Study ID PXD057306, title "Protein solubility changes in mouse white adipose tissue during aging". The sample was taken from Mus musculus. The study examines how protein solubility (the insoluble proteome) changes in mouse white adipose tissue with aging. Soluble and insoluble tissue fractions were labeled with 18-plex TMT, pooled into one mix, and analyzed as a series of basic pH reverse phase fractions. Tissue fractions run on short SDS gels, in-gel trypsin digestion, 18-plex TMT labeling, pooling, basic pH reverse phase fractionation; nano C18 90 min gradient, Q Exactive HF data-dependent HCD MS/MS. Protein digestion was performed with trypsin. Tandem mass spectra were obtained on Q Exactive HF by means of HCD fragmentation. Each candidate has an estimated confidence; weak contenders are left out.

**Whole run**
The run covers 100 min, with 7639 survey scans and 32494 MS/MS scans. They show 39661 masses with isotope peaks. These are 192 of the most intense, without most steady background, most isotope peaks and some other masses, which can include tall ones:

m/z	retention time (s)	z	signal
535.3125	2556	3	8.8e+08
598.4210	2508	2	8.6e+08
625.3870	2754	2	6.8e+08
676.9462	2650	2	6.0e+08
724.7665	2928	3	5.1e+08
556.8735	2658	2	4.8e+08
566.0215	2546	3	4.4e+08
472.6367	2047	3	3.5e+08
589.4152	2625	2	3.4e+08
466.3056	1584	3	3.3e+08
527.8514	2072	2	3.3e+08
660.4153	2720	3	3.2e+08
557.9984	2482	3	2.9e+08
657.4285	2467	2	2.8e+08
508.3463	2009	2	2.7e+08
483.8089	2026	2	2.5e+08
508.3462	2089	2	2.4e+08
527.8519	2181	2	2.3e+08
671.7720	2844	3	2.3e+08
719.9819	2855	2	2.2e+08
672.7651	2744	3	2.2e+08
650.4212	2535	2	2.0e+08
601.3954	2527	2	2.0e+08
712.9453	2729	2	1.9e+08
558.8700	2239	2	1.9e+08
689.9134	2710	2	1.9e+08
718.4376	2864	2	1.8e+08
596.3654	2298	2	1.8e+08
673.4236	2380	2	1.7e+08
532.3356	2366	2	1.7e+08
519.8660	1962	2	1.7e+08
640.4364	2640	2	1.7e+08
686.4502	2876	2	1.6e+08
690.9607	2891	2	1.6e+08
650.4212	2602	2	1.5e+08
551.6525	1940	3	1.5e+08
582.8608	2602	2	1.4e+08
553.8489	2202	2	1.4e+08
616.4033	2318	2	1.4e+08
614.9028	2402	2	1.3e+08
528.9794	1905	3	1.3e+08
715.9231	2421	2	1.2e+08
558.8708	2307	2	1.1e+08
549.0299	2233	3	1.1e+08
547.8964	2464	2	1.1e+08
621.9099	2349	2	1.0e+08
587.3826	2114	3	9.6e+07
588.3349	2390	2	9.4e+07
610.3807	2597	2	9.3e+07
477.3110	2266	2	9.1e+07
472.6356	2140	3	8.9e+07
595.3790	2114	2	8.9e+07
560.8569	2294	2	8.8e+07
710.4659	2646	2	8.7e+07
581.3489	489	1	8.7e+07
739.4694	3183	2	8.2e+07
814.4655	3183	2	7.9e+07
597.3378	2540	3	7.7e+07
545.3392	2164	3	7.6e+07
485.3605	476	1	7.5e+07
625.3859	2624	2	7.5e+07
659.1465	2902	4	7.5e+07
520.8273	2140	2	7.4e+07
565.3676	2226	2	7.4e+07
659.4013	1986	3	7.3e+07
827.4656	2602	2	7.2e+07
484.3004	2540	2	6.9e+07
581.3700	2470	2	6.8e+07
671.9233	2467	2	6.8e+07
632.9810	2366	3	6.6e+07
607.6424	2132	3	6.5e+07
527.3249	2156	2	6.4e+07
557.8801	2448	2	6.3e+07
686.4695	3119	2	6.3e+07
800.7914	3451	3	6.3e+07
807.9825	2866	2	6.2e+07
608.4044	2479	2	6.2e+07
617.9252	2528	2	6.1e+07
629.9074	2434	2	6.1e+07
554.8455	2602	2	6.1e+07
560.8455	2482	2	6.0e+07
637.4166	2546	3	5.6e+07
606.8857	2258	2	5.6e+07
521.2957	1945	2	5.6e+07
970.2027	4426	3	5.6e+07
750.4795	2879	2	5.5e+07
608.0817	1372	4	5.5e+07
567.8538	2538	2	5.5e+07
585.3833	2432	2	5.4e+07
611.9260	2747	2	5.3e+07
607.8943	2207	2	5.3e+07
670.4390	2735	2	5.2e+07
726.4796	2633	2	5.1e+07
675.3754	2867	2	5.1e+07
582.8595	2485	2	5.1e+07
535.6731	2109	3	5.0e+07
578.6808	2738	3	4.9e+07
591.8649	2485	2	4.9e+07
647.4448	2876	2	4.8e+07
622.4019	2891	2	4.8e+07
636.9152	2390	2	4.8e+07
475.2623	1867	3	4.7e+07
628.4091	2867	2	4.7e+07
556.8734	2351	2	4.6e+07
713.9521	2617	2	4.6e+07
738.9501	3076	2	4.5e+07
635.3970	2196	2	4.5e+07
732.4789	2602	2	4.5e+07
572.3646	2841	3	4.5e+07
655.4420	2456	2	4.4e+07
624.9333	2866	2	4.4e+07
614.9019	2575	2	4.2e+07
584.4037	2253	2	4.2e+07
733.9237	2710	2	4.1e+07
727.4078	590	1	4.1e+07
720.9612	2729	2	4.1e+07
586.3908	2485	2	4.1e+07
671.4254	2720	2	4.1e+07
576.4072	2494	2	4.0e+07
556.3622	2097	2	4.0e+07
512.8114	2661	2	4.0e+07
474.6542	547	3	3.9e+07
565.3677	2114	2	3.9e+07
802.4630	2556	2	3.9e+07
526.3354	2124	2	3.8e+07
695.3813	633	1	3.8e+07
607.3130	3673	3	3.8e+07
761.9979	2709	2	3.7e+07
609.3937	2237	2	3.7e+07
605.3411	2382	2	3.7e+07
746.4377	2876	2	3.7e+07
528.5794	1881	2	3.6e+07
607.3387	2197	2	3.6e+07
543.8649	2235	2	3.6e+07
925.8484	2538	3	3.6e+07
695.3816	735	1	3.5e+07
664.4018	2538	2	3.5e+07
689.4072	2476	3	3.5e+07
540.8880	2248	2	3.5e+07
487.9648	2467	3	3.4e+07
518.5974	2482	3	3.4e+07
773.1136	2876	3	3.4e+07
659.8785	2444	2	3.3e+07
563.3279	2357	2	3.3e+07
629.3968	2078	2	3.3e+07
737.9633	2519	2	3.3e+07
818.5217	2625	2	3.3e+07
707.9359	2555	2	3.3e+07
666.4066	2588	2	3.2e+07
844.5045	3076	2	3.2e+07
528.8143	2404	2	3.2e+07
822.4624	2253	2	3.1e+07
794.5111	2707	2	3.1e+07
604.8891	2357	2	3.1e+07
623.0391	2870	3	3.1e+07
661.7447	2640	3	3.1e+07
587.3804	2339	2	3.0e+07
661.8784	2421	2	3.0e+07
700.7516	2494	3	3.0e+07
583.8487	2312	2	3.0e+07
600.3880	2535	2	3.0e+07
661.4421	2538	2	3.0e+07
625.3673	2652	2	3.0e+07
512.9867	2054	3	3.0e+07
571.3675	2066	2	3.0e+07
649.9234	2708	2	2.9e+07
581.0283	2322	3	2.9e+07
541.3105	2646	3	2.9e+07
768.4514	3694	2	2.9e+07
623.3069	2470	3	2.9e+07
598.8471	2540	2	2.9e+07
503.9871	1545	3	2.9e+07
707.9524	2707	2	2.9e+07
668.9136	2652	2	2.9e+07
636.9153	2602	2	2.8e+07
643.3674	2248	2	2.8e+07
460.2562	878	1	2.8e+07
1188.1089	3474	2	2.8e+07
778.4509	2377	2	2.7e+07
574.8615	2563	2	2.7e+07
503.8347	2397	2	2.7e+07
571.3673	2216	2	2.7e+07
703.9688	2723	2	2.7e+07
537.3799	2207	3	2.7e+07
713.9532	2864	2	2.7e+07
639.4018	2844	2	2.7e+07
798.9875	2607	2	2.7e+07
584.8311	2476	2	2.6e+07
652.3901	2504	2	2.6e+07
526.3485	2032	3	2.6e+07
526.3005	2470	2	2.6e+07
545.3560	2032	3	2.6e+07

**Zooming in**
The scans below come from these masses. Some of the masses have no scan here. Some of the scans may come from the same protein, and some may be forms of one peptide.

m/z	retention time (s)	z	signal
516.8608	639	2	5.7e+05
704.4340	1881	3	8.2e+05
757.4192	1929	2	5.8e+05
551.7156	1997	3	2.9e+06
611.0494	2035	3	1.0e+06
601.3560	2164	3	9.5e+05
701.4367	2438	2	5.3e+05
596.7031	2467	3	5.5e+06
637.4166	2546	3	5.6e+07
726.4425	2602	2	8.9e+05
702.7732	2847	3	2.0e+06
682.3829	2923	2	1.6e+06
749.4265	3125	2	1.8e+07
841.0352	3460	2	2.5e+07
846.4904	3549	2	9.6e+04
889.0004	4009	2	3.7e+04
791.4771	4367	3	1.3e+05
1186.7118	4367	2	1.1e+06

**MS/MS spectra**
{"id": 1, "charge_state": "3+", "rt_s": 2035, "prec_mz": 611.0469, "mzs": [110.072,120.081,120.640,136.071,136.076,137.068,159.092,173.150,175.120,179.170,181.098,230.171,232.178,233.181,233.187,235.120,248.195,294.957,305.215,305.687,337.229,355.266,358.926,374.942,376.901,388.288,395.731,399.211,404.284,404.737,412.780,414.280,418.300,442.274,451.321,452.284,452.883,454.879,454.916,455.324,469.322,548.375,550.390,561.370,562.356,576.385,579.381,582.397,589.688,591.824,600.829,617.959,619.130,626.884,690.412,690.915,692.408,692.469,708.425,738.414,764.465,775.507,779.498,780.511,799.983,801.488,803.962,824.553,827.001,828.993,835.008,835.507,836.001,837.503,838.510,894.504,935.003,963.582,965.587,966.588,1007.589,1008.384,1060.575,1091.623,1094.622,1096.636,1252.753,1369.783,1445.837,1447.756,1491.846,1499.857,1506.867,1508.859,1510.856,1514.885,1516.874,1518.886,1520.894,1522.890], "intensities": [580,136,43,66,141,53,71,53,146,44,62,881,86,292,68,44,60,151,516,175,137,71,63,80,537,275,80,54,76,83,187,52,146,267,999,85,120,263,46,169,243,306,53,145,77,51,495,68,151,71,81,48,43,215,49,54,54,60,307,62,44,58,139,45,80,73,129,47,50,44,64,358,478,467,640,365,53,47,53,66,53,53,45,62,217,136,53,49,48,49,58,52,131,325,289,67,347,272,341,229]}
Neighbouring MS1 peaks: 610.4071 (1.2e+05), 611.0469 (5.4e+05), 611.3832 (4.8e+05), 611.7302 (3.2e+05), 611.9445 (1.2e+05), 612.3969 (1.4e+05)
Ranked matches:
- [TMTpro]-K[TMTpro]SLWEQK[TMTpro] - very strong, 99%
Protein: Lymphocyte-specific protein 1 (Lsp1, P19973)
Fragment matches: 451.321 = y1, 305.215 = tag ion, 579.381 = y2, 894.504 = y4, 708.425 = y3, 469.322 = b3++, 1094.622 = y6, 626.884 = b5++, 412.780 = b2++, 561.370 = y2-H2O, 159.092 = immonium W, 690.915 = b6++, 1252.753 = b5, 1007.589 = y5, 690.412 = y3-H2O, 824.553 = b2

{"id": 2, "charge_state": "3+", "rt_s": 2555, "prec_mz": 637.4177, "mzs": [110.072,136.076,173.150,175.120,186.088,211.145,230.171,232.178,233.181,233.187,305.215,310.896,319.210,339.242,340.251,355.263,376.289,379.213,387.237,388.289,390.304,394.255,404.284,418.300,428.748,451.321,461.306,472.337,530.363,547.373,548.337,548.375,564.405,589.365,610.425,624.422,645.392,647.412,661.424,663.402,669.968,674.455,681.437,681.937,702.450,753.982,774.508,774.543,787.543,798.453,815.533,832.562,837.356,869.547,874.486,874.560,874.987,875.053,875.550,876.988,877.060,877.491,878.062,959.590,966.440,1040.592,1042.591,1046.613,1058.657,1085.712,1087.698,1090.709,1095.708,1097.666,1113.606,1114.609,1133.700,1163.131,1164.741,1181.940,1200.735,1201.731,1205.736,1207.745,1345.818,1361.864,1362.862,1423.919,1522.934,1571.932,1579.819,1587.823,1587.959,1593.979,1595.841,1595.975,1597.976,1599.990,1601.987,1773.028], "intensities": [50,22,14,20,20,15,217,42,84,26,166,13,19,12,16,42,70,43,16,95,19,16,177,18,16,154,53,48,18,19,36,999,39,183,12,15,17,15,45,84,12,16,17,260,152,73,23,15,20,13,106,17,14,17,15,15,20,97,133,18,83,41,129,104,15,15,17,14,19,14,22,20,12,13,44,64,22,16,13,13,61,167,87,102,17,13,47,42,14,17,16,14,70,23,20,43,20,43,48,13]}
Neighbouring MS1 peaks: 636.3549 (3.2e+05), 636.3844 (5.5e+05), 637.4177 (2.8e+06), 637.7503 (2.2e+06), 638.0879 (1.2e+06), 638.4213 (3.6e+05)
Ranked matches:
- [TMTpro]-VGQLLK[TMTpro]DPK[TMTpro] - very strong, 99%
Protein: ATP synthase peripheral stalk subunit OSCP, mitochondrial (Atp5po, Q9DB20)
Fragment matches: 548.375 = y2, 681.937 = b7++, 589.365 = b3, 404.284 = b1, 305.215 = tag ion, 451.321 = y1, 702.450 = b4, 815.533 = b5, 663.402 = y3, 753.982 = y8++, 376.289 = a1, 461.306 = b2, 1362.862 = b7, 661.424 = int LK[TMTpro]D, 548.337 = int K[TMTpro]D, 774.508 = int LLK[TMTpro]D, 787.543 = a5, 186.088 = int GQ, 530.363 = y2-H2O, 645.392 = y3-H2O, 674.455 = a4, 624.422 = b6++, 1095.708 = y4

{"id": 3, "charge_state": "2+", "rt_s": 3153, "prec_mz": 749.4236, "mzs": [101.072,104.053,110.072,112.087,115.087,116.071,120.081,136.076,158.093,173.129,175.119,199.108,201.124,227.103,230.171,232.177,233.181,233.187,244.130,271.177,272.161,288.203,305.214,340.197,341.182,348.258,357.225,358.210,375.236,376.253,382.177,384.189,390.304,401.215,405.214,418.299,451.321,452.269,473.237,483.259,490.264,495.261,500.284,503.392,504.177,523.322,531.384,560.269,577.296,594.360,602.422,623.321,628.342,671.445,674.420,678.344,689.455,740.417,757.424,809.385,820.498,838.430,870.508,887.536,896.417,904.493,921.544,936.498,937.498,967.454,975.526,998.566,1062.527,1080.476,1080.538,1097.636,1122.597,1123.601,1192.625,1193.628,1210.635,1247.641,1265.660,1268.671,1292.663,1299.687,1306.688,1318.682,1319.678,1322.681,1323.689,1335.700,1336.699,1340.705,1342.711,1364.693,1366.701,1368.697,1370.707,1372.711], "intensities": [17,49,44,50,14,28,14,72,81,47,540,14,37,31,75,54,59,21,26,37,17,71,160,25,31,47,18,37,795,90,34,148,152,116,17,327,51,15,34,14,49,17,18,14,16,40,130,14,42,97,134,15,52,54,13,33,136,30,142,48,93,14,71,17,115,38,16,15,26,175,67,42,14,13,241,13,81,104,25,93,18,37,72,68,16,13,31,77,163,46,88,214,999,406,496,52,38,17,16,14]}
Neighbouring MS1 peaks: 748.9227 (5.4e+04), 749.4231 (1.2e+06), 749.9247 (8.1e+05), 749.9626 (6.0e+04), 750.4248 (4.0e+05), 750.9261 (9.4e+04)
Ranked matches:
- [TMTpro]-LIASMTSDSLR - very strong, 99%
Protein: Coagulation factor XIII A chain (F13a1, Q8BH61)
Fragment matches: 375.236 = y3, 175.119 = y1, 418.299 = b1, 1080.538 = y10, 967.454 = y9, 305.214 = tag ion, 390.304 = a1, 689.455 = b4, 602.422 = b3, 531.384 = b2, 896.417 = y8, 1123.601 = b8, 820.498 = b5, 158.093 = y1-NH3, 288.203 = y2, 671.445 = b4-H2O, 112.087 = immonium R-NH3, 104.053 = immonium M, 490.264 = y4, 809.385 = y7, 173.129 = int SL-CO, 577.296 = y5, 358.210 = y3-NH3, 201.124 = int SL, 271.177 = y2-NH3, 473.237 = y4-NH3, 678.344 = y6, 740.417 = precursor-H2O++, 1192.625 = b9-H2O, 357.225 = y3-H2O, 1210.635 = b9, 272.161 = int IAS, 921.544 = b6, 503.392 = a2, 1062.527 = y10-H2O, 560.269 = y5-NH3
Probably co-isolated: [TMTpro]-AFAYLQVPER (2+), giving 401.215 = y3, 500.284 = y4, 523.322 = b2, 594.360 = b3, 628.342 = y5, 757.424 = b4, 870.508 = b5, 904.493 = y7, 975.526 = y8, 998.566 = b6, 1097.636 = b7, 1122.597 = y9

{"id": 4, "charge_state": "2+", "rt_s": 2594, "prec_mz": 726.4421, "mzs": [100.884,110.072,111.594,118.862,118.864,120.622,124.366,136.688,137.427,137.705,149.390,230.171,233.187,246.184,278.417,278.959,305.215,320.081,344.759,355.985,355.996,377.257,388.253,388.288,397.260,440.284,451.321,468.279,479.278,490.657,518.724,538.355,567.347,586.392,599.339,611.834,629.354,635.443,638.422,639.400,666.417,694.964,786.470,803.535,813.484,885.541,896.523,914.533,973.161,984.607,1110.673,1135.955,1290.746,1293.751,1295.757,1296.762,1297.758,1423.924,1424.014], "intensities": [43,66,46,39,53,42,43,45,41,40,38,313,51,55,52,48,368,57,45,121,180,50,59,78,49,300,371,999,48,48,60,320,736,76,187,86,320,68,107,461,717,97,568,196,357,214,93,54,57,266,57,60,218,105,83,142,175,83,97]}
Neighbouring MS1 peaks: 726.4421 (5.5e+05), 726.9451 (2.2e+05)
Ranked matches:
- [TMTpro]-YVVFTSK[TMTpro] - very strong, 99%
Protein: Plasma alpha-L-fucosidase (Fuca2, Q99KR8)
Fragment matches: 468.279 = b1, 567.347 = b2, 666.417 = b3, 786.470 = y4, 639.400 = y3, 451.321 = y1, 305.215 = tag ion, 813.484 = b4, 538.355 = y2, 440.284 = a1, 984.607 = y6, 885.541 = y5, 638.422 = a3, 896.523 = b5-H2O, 914.533 = b5

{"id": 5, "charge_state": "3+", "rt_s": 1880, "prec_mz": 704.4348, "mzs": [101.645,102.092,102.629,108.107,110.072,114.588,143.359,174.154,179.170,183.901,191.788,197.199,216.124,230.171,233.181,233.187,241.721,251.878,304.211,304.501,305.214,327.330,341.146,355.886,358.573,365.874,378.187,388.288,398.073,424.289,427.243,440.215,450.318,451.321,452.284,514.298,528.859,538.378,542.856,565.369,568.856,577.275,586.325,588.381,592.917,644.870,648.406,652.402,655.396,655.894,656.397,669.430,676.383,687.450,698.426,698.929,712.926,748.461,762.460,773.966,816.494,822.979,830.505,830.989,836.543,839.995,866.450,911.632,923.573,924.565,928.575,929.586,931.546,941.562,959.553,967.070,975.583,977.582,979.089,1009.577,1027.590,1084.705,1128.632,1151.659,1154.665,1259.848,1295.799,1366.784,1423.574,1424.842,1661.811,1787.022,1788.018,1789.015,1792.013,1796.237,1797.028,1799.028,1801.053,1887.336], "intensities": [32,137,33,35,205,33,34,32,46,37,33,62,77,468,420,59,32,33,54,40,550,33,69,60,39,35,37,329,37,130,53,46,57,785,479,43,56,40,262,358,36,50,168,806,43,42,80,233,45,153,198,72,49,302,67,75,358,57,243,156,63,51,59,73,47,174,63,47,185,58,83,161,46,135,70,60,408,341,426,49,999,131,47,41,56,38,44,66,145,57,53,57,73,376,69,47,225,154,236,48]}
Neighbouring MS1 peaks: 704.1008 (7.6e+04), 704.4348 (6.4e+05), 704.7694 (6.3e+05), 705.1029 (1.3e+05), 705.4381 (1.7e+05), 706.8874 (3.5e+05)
Ranked matches:
- [TMTpro]-FISK[TMTpro]PNEVHK[TMTpro] - very strong, 99%
Protein: Immunoglobulin heavy constant mu (Ighm, P01872)
Fragment matches: 1027.590 = y6, 588.381 = y2, 451.321 = y1, 305.214 = tag ion, 452.284 = b1, 712.926 = b7++, 565.369 = b2, 687.450 = y3, 542.856 = b4++, 762.460 = b8++, 652.402 = b3, 110.072 = immonium H, 773.966 = y8++, 1084.705 = b4, 424.289 = a1, 648.406 = b6++, 830.989 = b9++, 341.146 = int PNE, 698.426 = precursor-H2O+++, 816.494 = y4, 830.505 = y9++, 1424.842 = b7, 577.275 = int PNEVH, 1009.577 = y6-H2O, 440.215 = int PNEV, 1295.799 = b6, 514.298 = y6++

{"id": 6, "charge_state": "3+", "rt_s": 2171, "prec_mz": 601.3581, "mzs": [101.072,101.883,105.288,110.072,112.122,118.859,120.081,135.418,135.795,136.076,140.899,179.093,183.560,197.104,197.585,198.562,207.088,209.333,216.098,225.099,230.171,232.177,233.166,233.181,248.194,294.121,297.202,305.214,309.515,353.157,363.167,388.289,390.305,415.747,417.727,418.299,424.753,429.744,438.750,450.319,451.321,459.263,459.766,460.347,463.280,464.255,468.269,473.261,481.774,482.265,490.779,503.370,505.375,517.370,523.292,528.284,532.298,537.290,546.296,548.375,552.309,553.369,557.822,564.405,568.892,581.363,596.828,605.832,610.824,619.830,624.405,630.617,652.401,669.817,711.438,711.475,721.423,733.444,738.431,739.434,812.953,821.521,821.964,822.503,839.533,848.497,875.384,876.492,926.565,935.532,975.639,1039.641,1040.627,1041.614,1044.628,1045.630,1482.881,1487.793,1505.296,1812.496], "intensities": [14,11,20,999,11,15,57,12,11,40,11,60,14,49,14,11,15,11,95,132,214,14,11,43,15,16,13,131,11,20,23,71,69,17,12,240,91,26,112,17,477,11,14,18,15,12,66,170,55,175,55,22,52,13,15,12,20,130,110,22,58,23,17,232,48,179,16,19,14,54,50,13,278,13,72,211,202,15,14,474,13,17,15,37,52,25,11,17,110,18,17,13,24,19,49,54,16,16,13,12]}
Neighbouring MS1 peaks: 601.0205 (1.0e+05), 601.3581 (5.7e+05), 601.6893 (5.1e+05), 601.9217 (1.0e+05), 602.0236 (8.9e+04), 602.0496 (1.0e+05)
Ranked matches:
- [TMTpro]-LYASHSQFIK[TMTpro] - very strong, 99%
Protein: ADP-ribose pyrophosphatase, mitochondrial (Nudt9, Q8BVU5)
Fragment matches: 110.072 = immonium H, 451.321 = y1, 739.434 = b4, 652.401 = b3, 418.299 = b1, 564.405 = y2, 711.475 = y3, 721.423 = b4-H2O, 581.363 = b2, 482.265 = b6++, 473.261 = b6-H2O++, 225.099 = int SH, 305.214 = tag ion, 537.290 = b7-H2O++, 438.750 = b5++, 546.296 = b7++, 926.565 = y5, 216.098 = int SQ, 711.438 = a4, 390.305 = a1, 120.081 = immonium F, 619.830 = b8++, 839.533 = y4, 624.405 = a3, 197.104 = int SH-CO, 136.076 = immonium Y, 822.503 = y4-NH3, 429.744 = b5-H2O++, 848.497 = a5, 553.369 = a2, 363.167 = int SQF, 353.157 = int HSQ, 876.492 = b5, 821.521 = y4-H2O, 207.088 = int SH-H2O, 101.072 = immonium Q, 610.824 = b8-H2O++

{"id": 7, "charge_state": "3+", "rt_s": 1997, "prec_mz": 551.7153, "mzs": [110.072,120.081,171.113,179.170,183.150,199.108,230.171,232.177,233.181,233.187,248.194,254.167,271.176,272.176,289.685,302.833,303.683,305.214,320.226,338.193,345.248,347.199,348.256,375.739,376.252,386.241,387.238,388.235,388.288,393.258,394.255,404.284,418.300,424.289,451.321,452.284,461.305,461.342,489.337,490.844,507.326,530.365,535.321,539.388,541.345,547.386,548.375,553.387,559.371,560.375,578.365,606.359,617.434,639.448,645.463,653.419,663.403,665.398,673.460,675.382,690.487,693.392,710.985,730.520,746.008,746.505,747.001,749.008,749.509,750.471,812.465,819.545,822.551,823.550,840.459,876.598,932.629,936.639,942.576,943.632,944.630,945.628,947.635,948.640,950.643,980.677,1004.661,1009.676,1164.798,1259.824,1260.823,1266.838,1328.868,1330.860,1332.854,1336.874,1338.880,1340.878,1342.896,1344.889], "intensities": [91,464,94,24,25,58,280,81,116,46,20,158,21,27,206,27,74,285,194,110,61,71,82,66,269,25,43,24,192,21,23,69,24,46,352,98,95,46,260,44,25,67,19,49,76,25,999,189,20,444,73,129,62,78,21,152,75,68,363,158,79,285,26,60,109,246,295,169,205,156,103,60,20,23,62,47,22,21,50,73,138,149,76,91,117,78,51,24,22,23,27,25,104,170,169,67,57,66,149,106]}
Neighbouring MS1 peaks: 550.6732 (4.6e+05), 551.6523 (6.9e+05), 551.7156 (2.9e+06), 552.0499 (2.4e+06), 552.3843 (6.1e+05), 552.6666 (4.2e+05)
Ranked matches:
- [TMTpro]-ALAIK[TMTpro]PK[TMTpro] - very strong, 99%
Protein: Armadillo repeat-containing protein 10 (Armc10, Q9D0L7)
Fragment matches: 548.375 = y2, 560.375 = b3, 673.460 = b4, 451.321 = y1, 305.214 = tag ion, 376.252 = b1, 489.337 = b2, 553.387 = b5++, 348.256 = a1, 980.677 = y3, 639.448 = y6++, 530.365 = y2-H2O, 617.434 = int AIK[TMTpro], 730.520 = int LAIK[TMTpro], 461.342 = a2, 490.844 = y3++, 547.386 = y4++, 1164.798 = y5, 645.463 = a4

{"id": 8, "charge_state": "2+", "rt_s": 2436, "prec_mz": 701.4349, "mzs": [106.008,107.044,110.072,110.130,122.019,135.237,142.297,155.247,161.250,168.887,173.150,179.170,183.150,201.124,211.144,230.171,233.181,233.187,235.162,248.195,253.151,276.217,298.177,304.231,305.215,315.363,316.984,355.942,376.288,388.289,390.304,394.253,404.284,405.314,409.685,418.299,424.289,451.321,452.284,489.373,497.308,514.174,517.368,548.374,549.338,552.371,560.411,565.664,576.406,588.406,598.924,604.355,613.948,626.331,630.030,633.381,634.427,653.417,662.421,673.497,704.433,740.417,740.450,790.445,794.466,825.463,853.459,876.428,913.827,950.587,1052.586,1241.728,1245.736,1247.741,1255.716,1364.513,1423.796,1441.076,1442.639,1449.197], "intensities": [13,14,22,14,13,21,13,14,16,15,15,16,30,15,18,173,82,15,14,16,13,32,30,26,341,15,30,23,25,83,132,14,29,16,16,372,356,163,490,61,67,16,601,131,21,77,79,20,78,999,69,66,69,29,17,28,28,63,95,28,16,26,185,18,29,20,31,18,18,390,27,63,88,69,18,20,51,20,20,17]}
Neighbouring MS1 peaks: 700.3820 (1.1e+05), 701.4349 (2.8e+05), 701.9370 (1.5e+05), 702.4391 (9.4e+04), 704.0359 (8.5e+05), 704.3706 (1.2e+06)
Ranked matches:
- [TMTpro]-FPISTTK[TMTpro] - very strong, 98%
Protein: Protein phosphatase 1 regulatory subunit 12A (Ppp1r12a, Q9DBR7)
Fragment matches: 452.284 = b1, 950.587 = y6, 424.289 = a1, 305.215 = tag ion, 740.450 = y4, 451.321 = y1, 662.421 = b3, 552.371 = y2, 653.417 = y3, 298.177 = int PIS, 634.427 = a3, 549.338 = b2

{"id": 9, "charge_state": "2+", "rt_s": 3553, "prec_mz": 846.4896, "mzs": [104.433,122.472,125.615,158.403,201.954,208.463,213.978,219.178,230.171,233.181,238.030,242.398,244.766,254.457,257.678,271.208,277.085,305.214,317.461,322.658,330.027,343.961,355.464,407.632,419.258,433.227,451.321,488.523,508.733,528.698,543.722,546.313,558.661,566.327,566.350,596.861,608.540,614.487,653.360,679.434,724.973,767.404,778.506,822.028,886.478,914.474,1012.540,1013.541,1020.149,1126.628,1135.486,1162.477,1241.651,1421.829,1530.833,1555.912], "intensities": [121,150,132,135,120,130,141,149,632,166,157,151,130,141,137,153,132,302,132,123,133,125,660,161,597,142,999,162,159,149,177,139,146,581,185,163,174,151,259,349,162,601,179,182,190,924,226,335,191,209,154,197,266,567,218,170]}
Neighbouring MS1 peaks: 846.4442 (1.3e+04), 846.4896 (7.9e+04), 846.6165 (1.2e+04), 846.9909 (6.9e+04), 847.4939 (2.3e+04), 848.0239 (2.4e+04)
Ranked matches:
- [TMTpro]-NFSNFVLDK[TMTpro] - very strong, 99%
Protein: Cytochrome P450 1B1 (Cyp1b1, Q64429)
Fragment matches: 451.321 = y1, 914.474 = b5, 767.404 = b4, 419.258 = b1, 566.327 = b2, 679.434 = y3, 1013.541 = b6, 305.214 = tag ion, 1241.651 = b8, 653.360 = b3, 1126.628 = b7, 886.478 = a5, 566.350 = y2, 778.506 = y4

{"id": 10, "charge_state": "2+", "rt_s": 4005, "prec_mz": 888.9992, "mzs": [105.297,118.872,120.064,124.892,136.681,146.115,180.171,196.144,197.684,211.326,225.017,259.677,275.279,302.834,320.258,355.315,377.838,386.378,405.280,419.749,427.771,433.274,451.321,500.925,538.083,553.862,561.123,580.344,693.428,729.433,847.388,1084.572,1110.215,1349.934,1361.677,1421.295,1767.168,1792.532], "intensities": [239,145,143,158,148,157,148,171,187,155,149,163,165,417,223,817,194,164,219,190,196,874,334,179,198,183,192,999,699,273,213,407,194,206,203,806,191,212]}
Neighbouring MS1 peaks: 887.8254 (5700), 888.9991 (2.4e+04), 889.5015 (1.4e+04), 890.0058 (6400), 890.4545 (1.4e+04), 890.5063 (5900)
Ranked matches:
- [TMTpro]-QFLPEEFMK[TMTpro] - strong, 95%
Protein: Protein DENND6A (Dennd6a, Q8BH65)
Fragment matches: 580.344 = b2, 433.274 = b1, 693.428 = b3, 1084.572 = y6, 451.321 = y1, 729.433 = y3, 405.280 = a1

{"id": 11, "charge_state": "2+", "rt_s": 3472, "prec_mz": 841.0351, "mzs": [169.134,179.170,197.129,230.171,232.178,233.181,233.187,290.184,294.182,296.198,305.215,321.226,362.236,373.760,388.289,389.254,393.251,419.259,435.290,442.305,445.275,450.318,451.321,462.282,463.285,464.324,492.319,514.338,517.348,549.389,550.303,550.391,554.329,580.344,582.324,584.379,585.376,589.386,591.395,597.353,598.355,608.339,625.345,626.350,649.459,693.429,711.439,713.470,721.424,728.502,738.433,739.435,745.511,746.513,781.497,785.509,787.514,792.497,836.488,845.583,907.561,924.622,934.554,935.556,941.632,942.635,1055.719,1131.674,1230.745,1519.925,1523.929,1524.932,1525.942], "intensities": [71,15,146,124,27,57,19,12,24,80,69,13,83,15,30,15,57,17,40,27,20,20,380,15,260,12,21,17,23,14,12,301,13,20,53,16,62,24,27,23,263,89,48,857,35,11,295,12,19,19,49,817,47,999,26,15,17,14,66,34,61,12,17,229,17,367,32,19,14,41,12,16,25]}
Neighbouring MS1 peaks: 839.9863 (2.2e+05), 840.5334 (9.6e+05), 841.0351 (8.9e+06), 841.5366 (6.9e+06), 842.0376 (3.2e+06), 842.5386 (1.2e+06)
Ranked matches:
- [TMTpro]-GTYIPVPVVK[TMTpro] - very strong, 99%
Protein: Coagulation factor XIII A chain (F13a1, Q8BH61)
Fragment matches: 746.513 = y4, 626.350 = b3, 739.435 = b4, 451.321 = y1, 942.635 = y6, 550.391 = y2, 711.439 = a4, 598.355 = a3, 463.285 = b2, 935.556 = b6, 197.129 = int PV, 608.339 = b3-H2O, 362.236 = b1, 296.198 = int VPV, 169.134 = int PV-CO, 305.215 = tag ion, 836.488 = b5, 907.561 = a6, 393.251 = int PVPV, 435.290 = a2, 649.459 = y3, 845.583 = y5, 1055.719 = y7, 294.182 = int PVP, 492.319 = int PVPVV, 445.275 = b2-H2O, 728.502 = y4-H2O, 721.424 = b4-H2O, 1131.674 = b8, 1230.745 = b9

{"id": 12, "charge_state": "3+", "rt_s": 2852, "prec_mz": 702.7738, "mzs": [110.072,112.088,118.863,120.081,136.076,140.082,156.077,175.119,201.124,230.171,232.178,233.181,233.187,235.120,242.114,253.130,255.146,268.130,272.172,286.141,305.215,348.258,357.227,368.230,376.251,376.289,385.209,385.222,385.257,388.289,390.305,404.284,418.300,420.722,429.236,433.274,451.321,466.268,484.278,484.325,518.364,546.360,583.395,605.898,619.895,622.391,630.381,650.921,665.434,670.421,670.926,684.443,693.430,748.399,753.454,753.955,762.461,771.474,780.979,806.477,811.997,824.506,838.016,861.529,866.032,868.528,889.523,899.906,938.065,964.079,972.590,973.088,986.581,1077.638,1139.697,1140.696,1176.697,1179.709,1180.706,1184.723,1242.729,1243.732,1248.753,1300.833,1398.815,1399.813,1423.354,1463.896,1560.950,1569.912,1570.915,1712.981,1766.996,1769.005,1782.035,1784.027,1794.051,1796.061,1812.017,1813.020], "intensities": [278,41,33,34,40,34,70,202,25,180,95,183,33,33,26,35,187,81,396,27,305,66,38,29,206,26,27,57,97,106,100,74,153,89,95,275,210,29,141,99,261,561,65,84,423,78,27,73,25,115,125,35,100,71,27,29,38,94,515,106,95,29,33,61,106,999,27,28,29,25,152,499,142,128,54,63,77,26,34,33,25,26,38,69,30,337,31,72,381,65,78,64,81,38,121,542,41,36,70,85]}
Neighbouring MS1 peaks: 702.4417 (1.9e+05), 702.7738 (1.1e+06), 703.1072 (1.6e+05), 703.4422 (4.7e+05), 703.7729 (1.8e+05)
Ranked matches:
- [TMTpro]-AGLPYK[TMTpro]PSTVVIPR - very strong, 99%
Protein: Claudin-15 (Cldn15, Q9Z0S5)
Fragment matches: 868.528 = y8, 546.360 = b3, 780.979 = y11++, 619.895 = b6++, 272.172 = y2, 1560.950 = y11, 305.215 = tag ion, 433.274 = b2, 518.364 = a3, 376.251 = b1, 175.119 = y1, 255.146 = y2-NH3, 484.278 = int PSTVV, 866.032 = y13++, 806.477 = b5, 693.430 = int PYK[TMTpro], 484.325 = y4, 385.257 = y3, 811.997 = b10++, 771.474 = y7, 268.130 = int PST-H2O, 650.921 = y9++, 1463.896 = y10, 1300.833 = y9, 348.258 = a1, 583.395 = y5, 861.529 = b11++, 112.088 = immonium R-NH3, 136.076 = immonium Y, 762.461 = b9++, 684.443 = y6, 368.230 = y3-NH3, 385.209 = int PSTV, 286.141 = int PST, 201.124 = int TV

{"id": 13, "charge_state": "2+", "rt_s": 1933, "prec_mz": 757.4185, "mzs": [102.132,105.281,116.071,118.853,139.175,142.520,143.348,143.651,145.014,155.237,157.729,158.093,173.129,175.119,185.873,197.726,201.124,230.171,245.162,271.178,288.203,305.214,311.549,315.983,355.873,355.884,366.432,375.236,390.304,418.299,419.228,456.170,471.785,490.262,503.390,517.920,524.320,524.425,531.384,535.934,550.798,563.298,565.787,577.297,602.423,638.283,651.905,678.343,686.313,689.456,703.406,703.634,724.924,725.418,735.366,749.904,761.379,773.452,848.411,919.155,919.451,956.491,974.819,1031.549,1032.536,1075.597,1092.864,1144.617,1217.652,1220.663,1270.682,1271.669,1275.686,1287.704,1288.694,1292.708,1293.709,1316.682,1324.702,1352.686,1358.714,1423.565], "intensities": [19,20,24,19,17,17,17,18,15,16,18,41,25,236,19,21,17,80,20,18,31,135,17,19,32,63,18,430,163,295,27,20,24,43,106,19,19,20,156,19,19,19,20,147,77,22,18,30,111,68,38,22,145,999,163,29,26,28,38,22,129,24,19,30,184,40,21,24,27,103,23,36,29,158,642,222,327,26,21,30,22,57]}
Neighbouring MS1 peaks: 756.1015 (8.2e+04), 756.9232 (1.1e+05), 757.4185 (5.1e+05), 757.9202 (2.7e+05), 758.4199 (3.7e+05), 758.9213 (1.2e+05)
Against scan 3, this peptide measures about 15.99 Da heavier. The peaks in common include scan 3's b3, b4, y1, y2, y3, y4, y5 and y6.
Ranked matches:
- [TMTpro]-LIASM[Oxidation]TSDSLR - very strong, 99%
Protein: Coagulation factor XIII A chain (F13a1, Q8BH61)
Fragment matches: 725.418 = precursor-CH4SO++, 375.236 = y3, 418.299 = b1, 175.119 = y1, 1032.536 = y10-CH4SO, 390.304 = a1, 531.384 = b2, 577.297 = y5, 305.214 = tag ion, 919.451 = y9-CH4SO, 503.390 = a2, 602.423 = b3, 689.456 = b4, 490.262 = y4, 158.093 = y1-NH3, 1075.597 = b8-CH4SO, 848.411 = y8-CH4SO, 288.203 = y2, 678.343 = y6, 761.379 = y7-CH4SO, 271.178 = y2-NH3

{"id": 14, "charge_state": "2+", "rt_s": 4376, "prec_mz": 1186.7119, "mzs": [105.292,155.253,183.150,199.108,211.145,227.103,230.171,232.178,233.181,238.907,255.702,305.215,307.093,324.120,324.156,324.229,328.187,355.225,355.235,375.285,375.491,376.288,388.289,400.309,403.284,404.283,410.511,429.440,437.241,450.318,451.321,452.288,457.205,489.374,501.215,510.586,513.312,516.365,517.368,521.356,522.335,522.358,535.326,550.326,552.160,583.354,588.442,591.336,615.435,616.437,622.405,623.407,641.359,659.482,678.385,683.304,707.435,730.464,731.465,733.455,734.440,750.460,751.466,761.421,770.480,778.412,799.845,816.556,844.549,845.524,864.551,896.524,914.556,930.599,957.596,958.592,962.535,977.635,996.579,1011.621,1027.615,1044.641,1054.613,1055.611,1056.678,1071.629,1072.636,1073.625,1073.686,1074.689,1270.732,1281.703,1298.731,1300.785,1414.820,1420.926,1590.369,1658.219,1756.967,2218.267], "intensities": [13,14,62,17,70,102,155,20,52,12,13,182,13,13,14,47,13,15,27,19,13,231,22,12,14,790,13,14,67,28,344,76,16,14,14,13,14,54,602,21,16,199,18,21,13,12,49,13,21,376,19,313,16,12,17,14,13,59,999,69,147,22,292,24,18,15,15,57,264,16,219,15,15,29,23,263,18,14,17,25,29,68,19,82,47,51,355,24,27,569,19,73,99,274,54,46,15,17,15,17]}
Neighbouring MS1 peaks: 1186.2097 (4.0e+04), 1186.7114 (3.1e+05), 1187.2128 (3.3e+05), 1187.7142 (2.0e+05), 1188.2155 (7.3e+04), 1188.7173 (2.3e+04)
Ranked matches:
- [TMTpro]-VLVDINNPEPLIQTAK[TMTpro] - very strong, 99%
Protein: T-complex protein 1 subunit epsilon (Cct5, P80316)
Fragment matches: 731.465 = b4, 404.283 = b1, 517.368 = b2, 1074.689 = y7, 616.437 = b3, 1072.636 = b7, 451.321 = y1, 623.407 = y3, 751.466 = y4, 1300.785 = y9, 844.549 = b5, 958.592 = b6, 376.288 = a1, 864.551 = y5, 522.358 = y2, 305.215 = tag ion, 734.440 = y4-NH3, 227.103 = int PE, 1298.731 = b9, 1055.611 = b7-NH3, 452.288 = int PLIQ, 1281.703 = b9-NH3, 211.145 = int PL, 733.455 = y4-H2O, 1044.641 = a7, 437.241 = int PEPL, 183.150 = int PL-CO, 816.556 = a5, 1414.820 = y10, 588.442 = a3, 324.229 = int PLI, 1056.678 = y7-H2O, 930.599 = a6, 355.235 = int LIQ, 550.326 = int PEPLI, 1270.732 = a9, 678.385 = int PEPLIQ, 199.108 = int PE-CO, 457.205 = int DINN, 489.374 = a2, 324.156 = int PEP, 977.635 = y6, 328.187 = int LVD

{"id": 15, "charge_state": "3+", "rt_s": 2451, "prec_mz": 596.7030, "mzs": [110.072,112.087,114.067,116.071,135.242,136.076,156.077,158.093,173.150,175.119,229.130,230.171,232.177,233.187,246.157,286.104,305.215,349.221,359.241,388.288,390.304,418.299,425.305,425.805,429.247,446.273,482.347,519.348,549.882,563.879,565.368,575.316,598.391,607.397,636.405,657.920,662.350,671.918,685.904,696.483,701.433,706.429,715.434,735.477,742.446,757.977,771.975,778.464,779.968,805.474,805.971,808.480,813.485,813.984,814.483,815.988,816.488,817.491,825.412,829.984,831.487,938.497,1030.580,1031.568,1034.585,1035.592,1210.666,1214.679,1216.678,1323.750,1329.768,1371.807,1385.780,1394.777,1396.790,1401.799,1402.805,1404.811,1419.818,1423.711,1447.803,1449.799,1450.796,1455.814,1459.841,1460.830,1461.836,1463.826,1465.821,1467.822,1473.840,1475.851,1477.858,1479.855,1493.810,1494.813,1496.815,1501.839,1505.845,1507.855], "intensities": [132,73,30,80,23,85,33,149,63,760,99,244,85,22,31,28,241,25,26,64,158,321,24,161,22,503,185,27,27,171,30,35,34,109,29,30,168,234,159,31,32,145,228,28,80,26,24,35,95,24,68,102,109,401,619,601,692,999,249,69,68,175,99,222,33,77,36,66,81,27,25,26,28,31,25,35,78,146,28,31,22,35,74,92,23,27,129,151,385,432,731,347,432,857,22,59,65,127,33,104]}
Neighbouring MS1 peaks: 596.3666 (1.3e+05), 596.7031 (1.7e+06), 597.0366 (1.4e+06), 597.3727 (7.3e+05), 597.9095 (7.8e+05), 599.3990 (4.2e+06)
Ranked matches:
- [TMTpro]-IK[TMTpro]LYSESLAR - very strong, 99%
Protein: Rab GDP dissociation inhibitor beta (Gdi2, Q61598) (or a close relative)
Fragment matches: 175.119 = y1, 446.273 = y4, 418.299 = b1, 825.412 = y7, 305.215 = tag ion, 671.918 = b6++, 715.434 = b7++, 482.347 = b3++, 938.497 = y8, 563.879 = b4++, 662.350 = y6, 425.805 = b2++, 685.904 = y9++, 390.304 = a1, 158.093 = y1-NH3, 706.429 = b7-H2O++, 607.397 = b5++, 229.130 = y2-NH3, 136.076 = immonium Y, 112.087 = immonium R-NH3, 575.316 = y5, 598.391 = b5-H2O++, 246.157 = y2, 359.241 = y3, 771.975 = b8++, 429.247 = y4-NH3

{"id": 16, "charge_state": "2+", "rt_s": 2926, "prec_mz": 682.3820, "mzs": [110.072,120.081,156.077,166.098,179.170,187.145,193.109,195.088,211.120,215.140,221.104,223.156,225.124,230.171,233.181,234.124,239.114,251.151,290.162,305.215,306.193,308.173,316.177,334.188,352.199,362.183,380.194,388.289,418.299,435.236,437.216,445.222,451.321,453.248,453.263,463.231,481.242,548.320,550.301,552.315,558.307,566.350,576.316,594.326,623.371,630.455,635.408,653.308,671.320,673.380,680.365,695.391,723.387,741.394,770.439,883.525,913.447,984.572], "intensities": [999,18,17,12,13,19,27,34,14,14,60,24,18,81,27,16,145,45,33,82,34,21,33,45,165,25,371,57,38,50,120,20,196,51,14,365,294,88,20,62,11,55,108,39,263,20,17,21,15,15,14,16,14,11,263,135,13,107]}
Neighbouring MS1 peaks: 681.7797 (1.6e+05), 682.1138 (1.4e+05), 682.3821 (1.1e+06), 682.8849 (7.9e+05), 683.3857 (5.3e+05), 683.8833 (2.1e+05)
Ranked matches:
- [TMTpro]-SMAFGDK[TMTpro] - weak, 40%
- [TMTpro]-SMFAGDK[TMTpro] - very weak, 35%
- something else - very weak, 25%
The order of two neighbouring residues is in doubt.
Fragment matches (top candidate): 623.371 = y3, 770.439 = y4, 451.321 = y1, 576.316 = b3-H2O, 305.215 = tag ion, 566.350 = y2, 594.326 = b3, 120.081 = immonium F, 673.380 = precursor-H2O++, 723.387 = b4-H2O, 913.447 = b6, 741.394 = b4

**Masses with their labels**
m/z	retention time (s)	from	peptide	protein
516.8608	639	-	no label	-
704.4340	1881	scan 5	[TMTpro]-FISK[TMTpro]PNEVHK[TMTpro]	Ighm
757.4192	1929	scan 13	[TMTpro]-LIASM[Oxidation]TSDSLR	F13a1
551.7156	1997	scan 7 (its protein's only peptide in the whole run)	[TMTpro]-ALAIK[TMTpro]PK[TMTpro]	Armc10 (rests on one peptide)
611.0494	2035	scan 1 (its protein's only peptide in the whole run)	[TMTpro]-K[TMTpro]SLWEQK[TMTpro]	Lsp1 (rests on one peptide)
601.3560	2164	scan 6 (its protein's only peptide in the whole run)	[TMTpro]-LYASHSQFIK[TMTpro]	Nudt9 (rests on one peptide)
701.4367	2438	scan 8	[TMTpro]-FPISTTK[TMTpro]	Ppp1r12a
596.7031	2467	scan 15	[TMTpro]-IK[TMTpro]LYSESLAR	Gdi2 (or a close relative)
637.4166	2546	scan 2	[TMTpro]-VGQLLK[TMTpro]DPK[TMTpro]	Atp5po
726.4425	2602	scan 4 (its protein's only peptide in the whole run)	[TMTpro]-YVVFTSK[TMTpro]	Fuca2 (rests on one peptide)
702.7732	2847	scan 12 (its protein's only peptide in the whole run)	[TMTpro]-AGLPYK[TMTpro]PSTVVIPR	Cldn15 (rests on one peptide)
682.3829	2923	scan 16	[TMTpro]-SMAFGDK[TMTpro] (only a guess)	-
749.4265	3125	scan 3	[TMTpro]-LIASMTSDSLR	F13a1
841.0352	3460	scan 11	[TMTpro]-GTYIPVPVVK[TMTpro]	F13a1
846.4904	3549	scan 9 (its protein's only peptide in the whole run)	[TMTpro]-NFSNFVLDK[TMTpro]	Cyp1b1 (rests on one peptide)
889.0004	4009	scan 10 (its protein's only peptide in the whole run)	[TMTpro]-QFLPEEFMK[TMTpro]	Dennd6a (rests on one peptide)
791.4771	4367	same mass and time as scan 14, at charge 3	[TMTpro]-VLVDINNPEPLIQTAK[TMTpro]	Cct5
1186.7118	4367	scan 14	[TMTpro]-VLVDINNPEPLIQTAK[TMTpro]	Cct5

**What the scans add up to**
- Scans 3, 11 and 13: 2 peptides of Coagulation factor XIII A chain (F13a1, Q8BH61). These scans cover residues 115-124 and 706-716 of its 732 residues.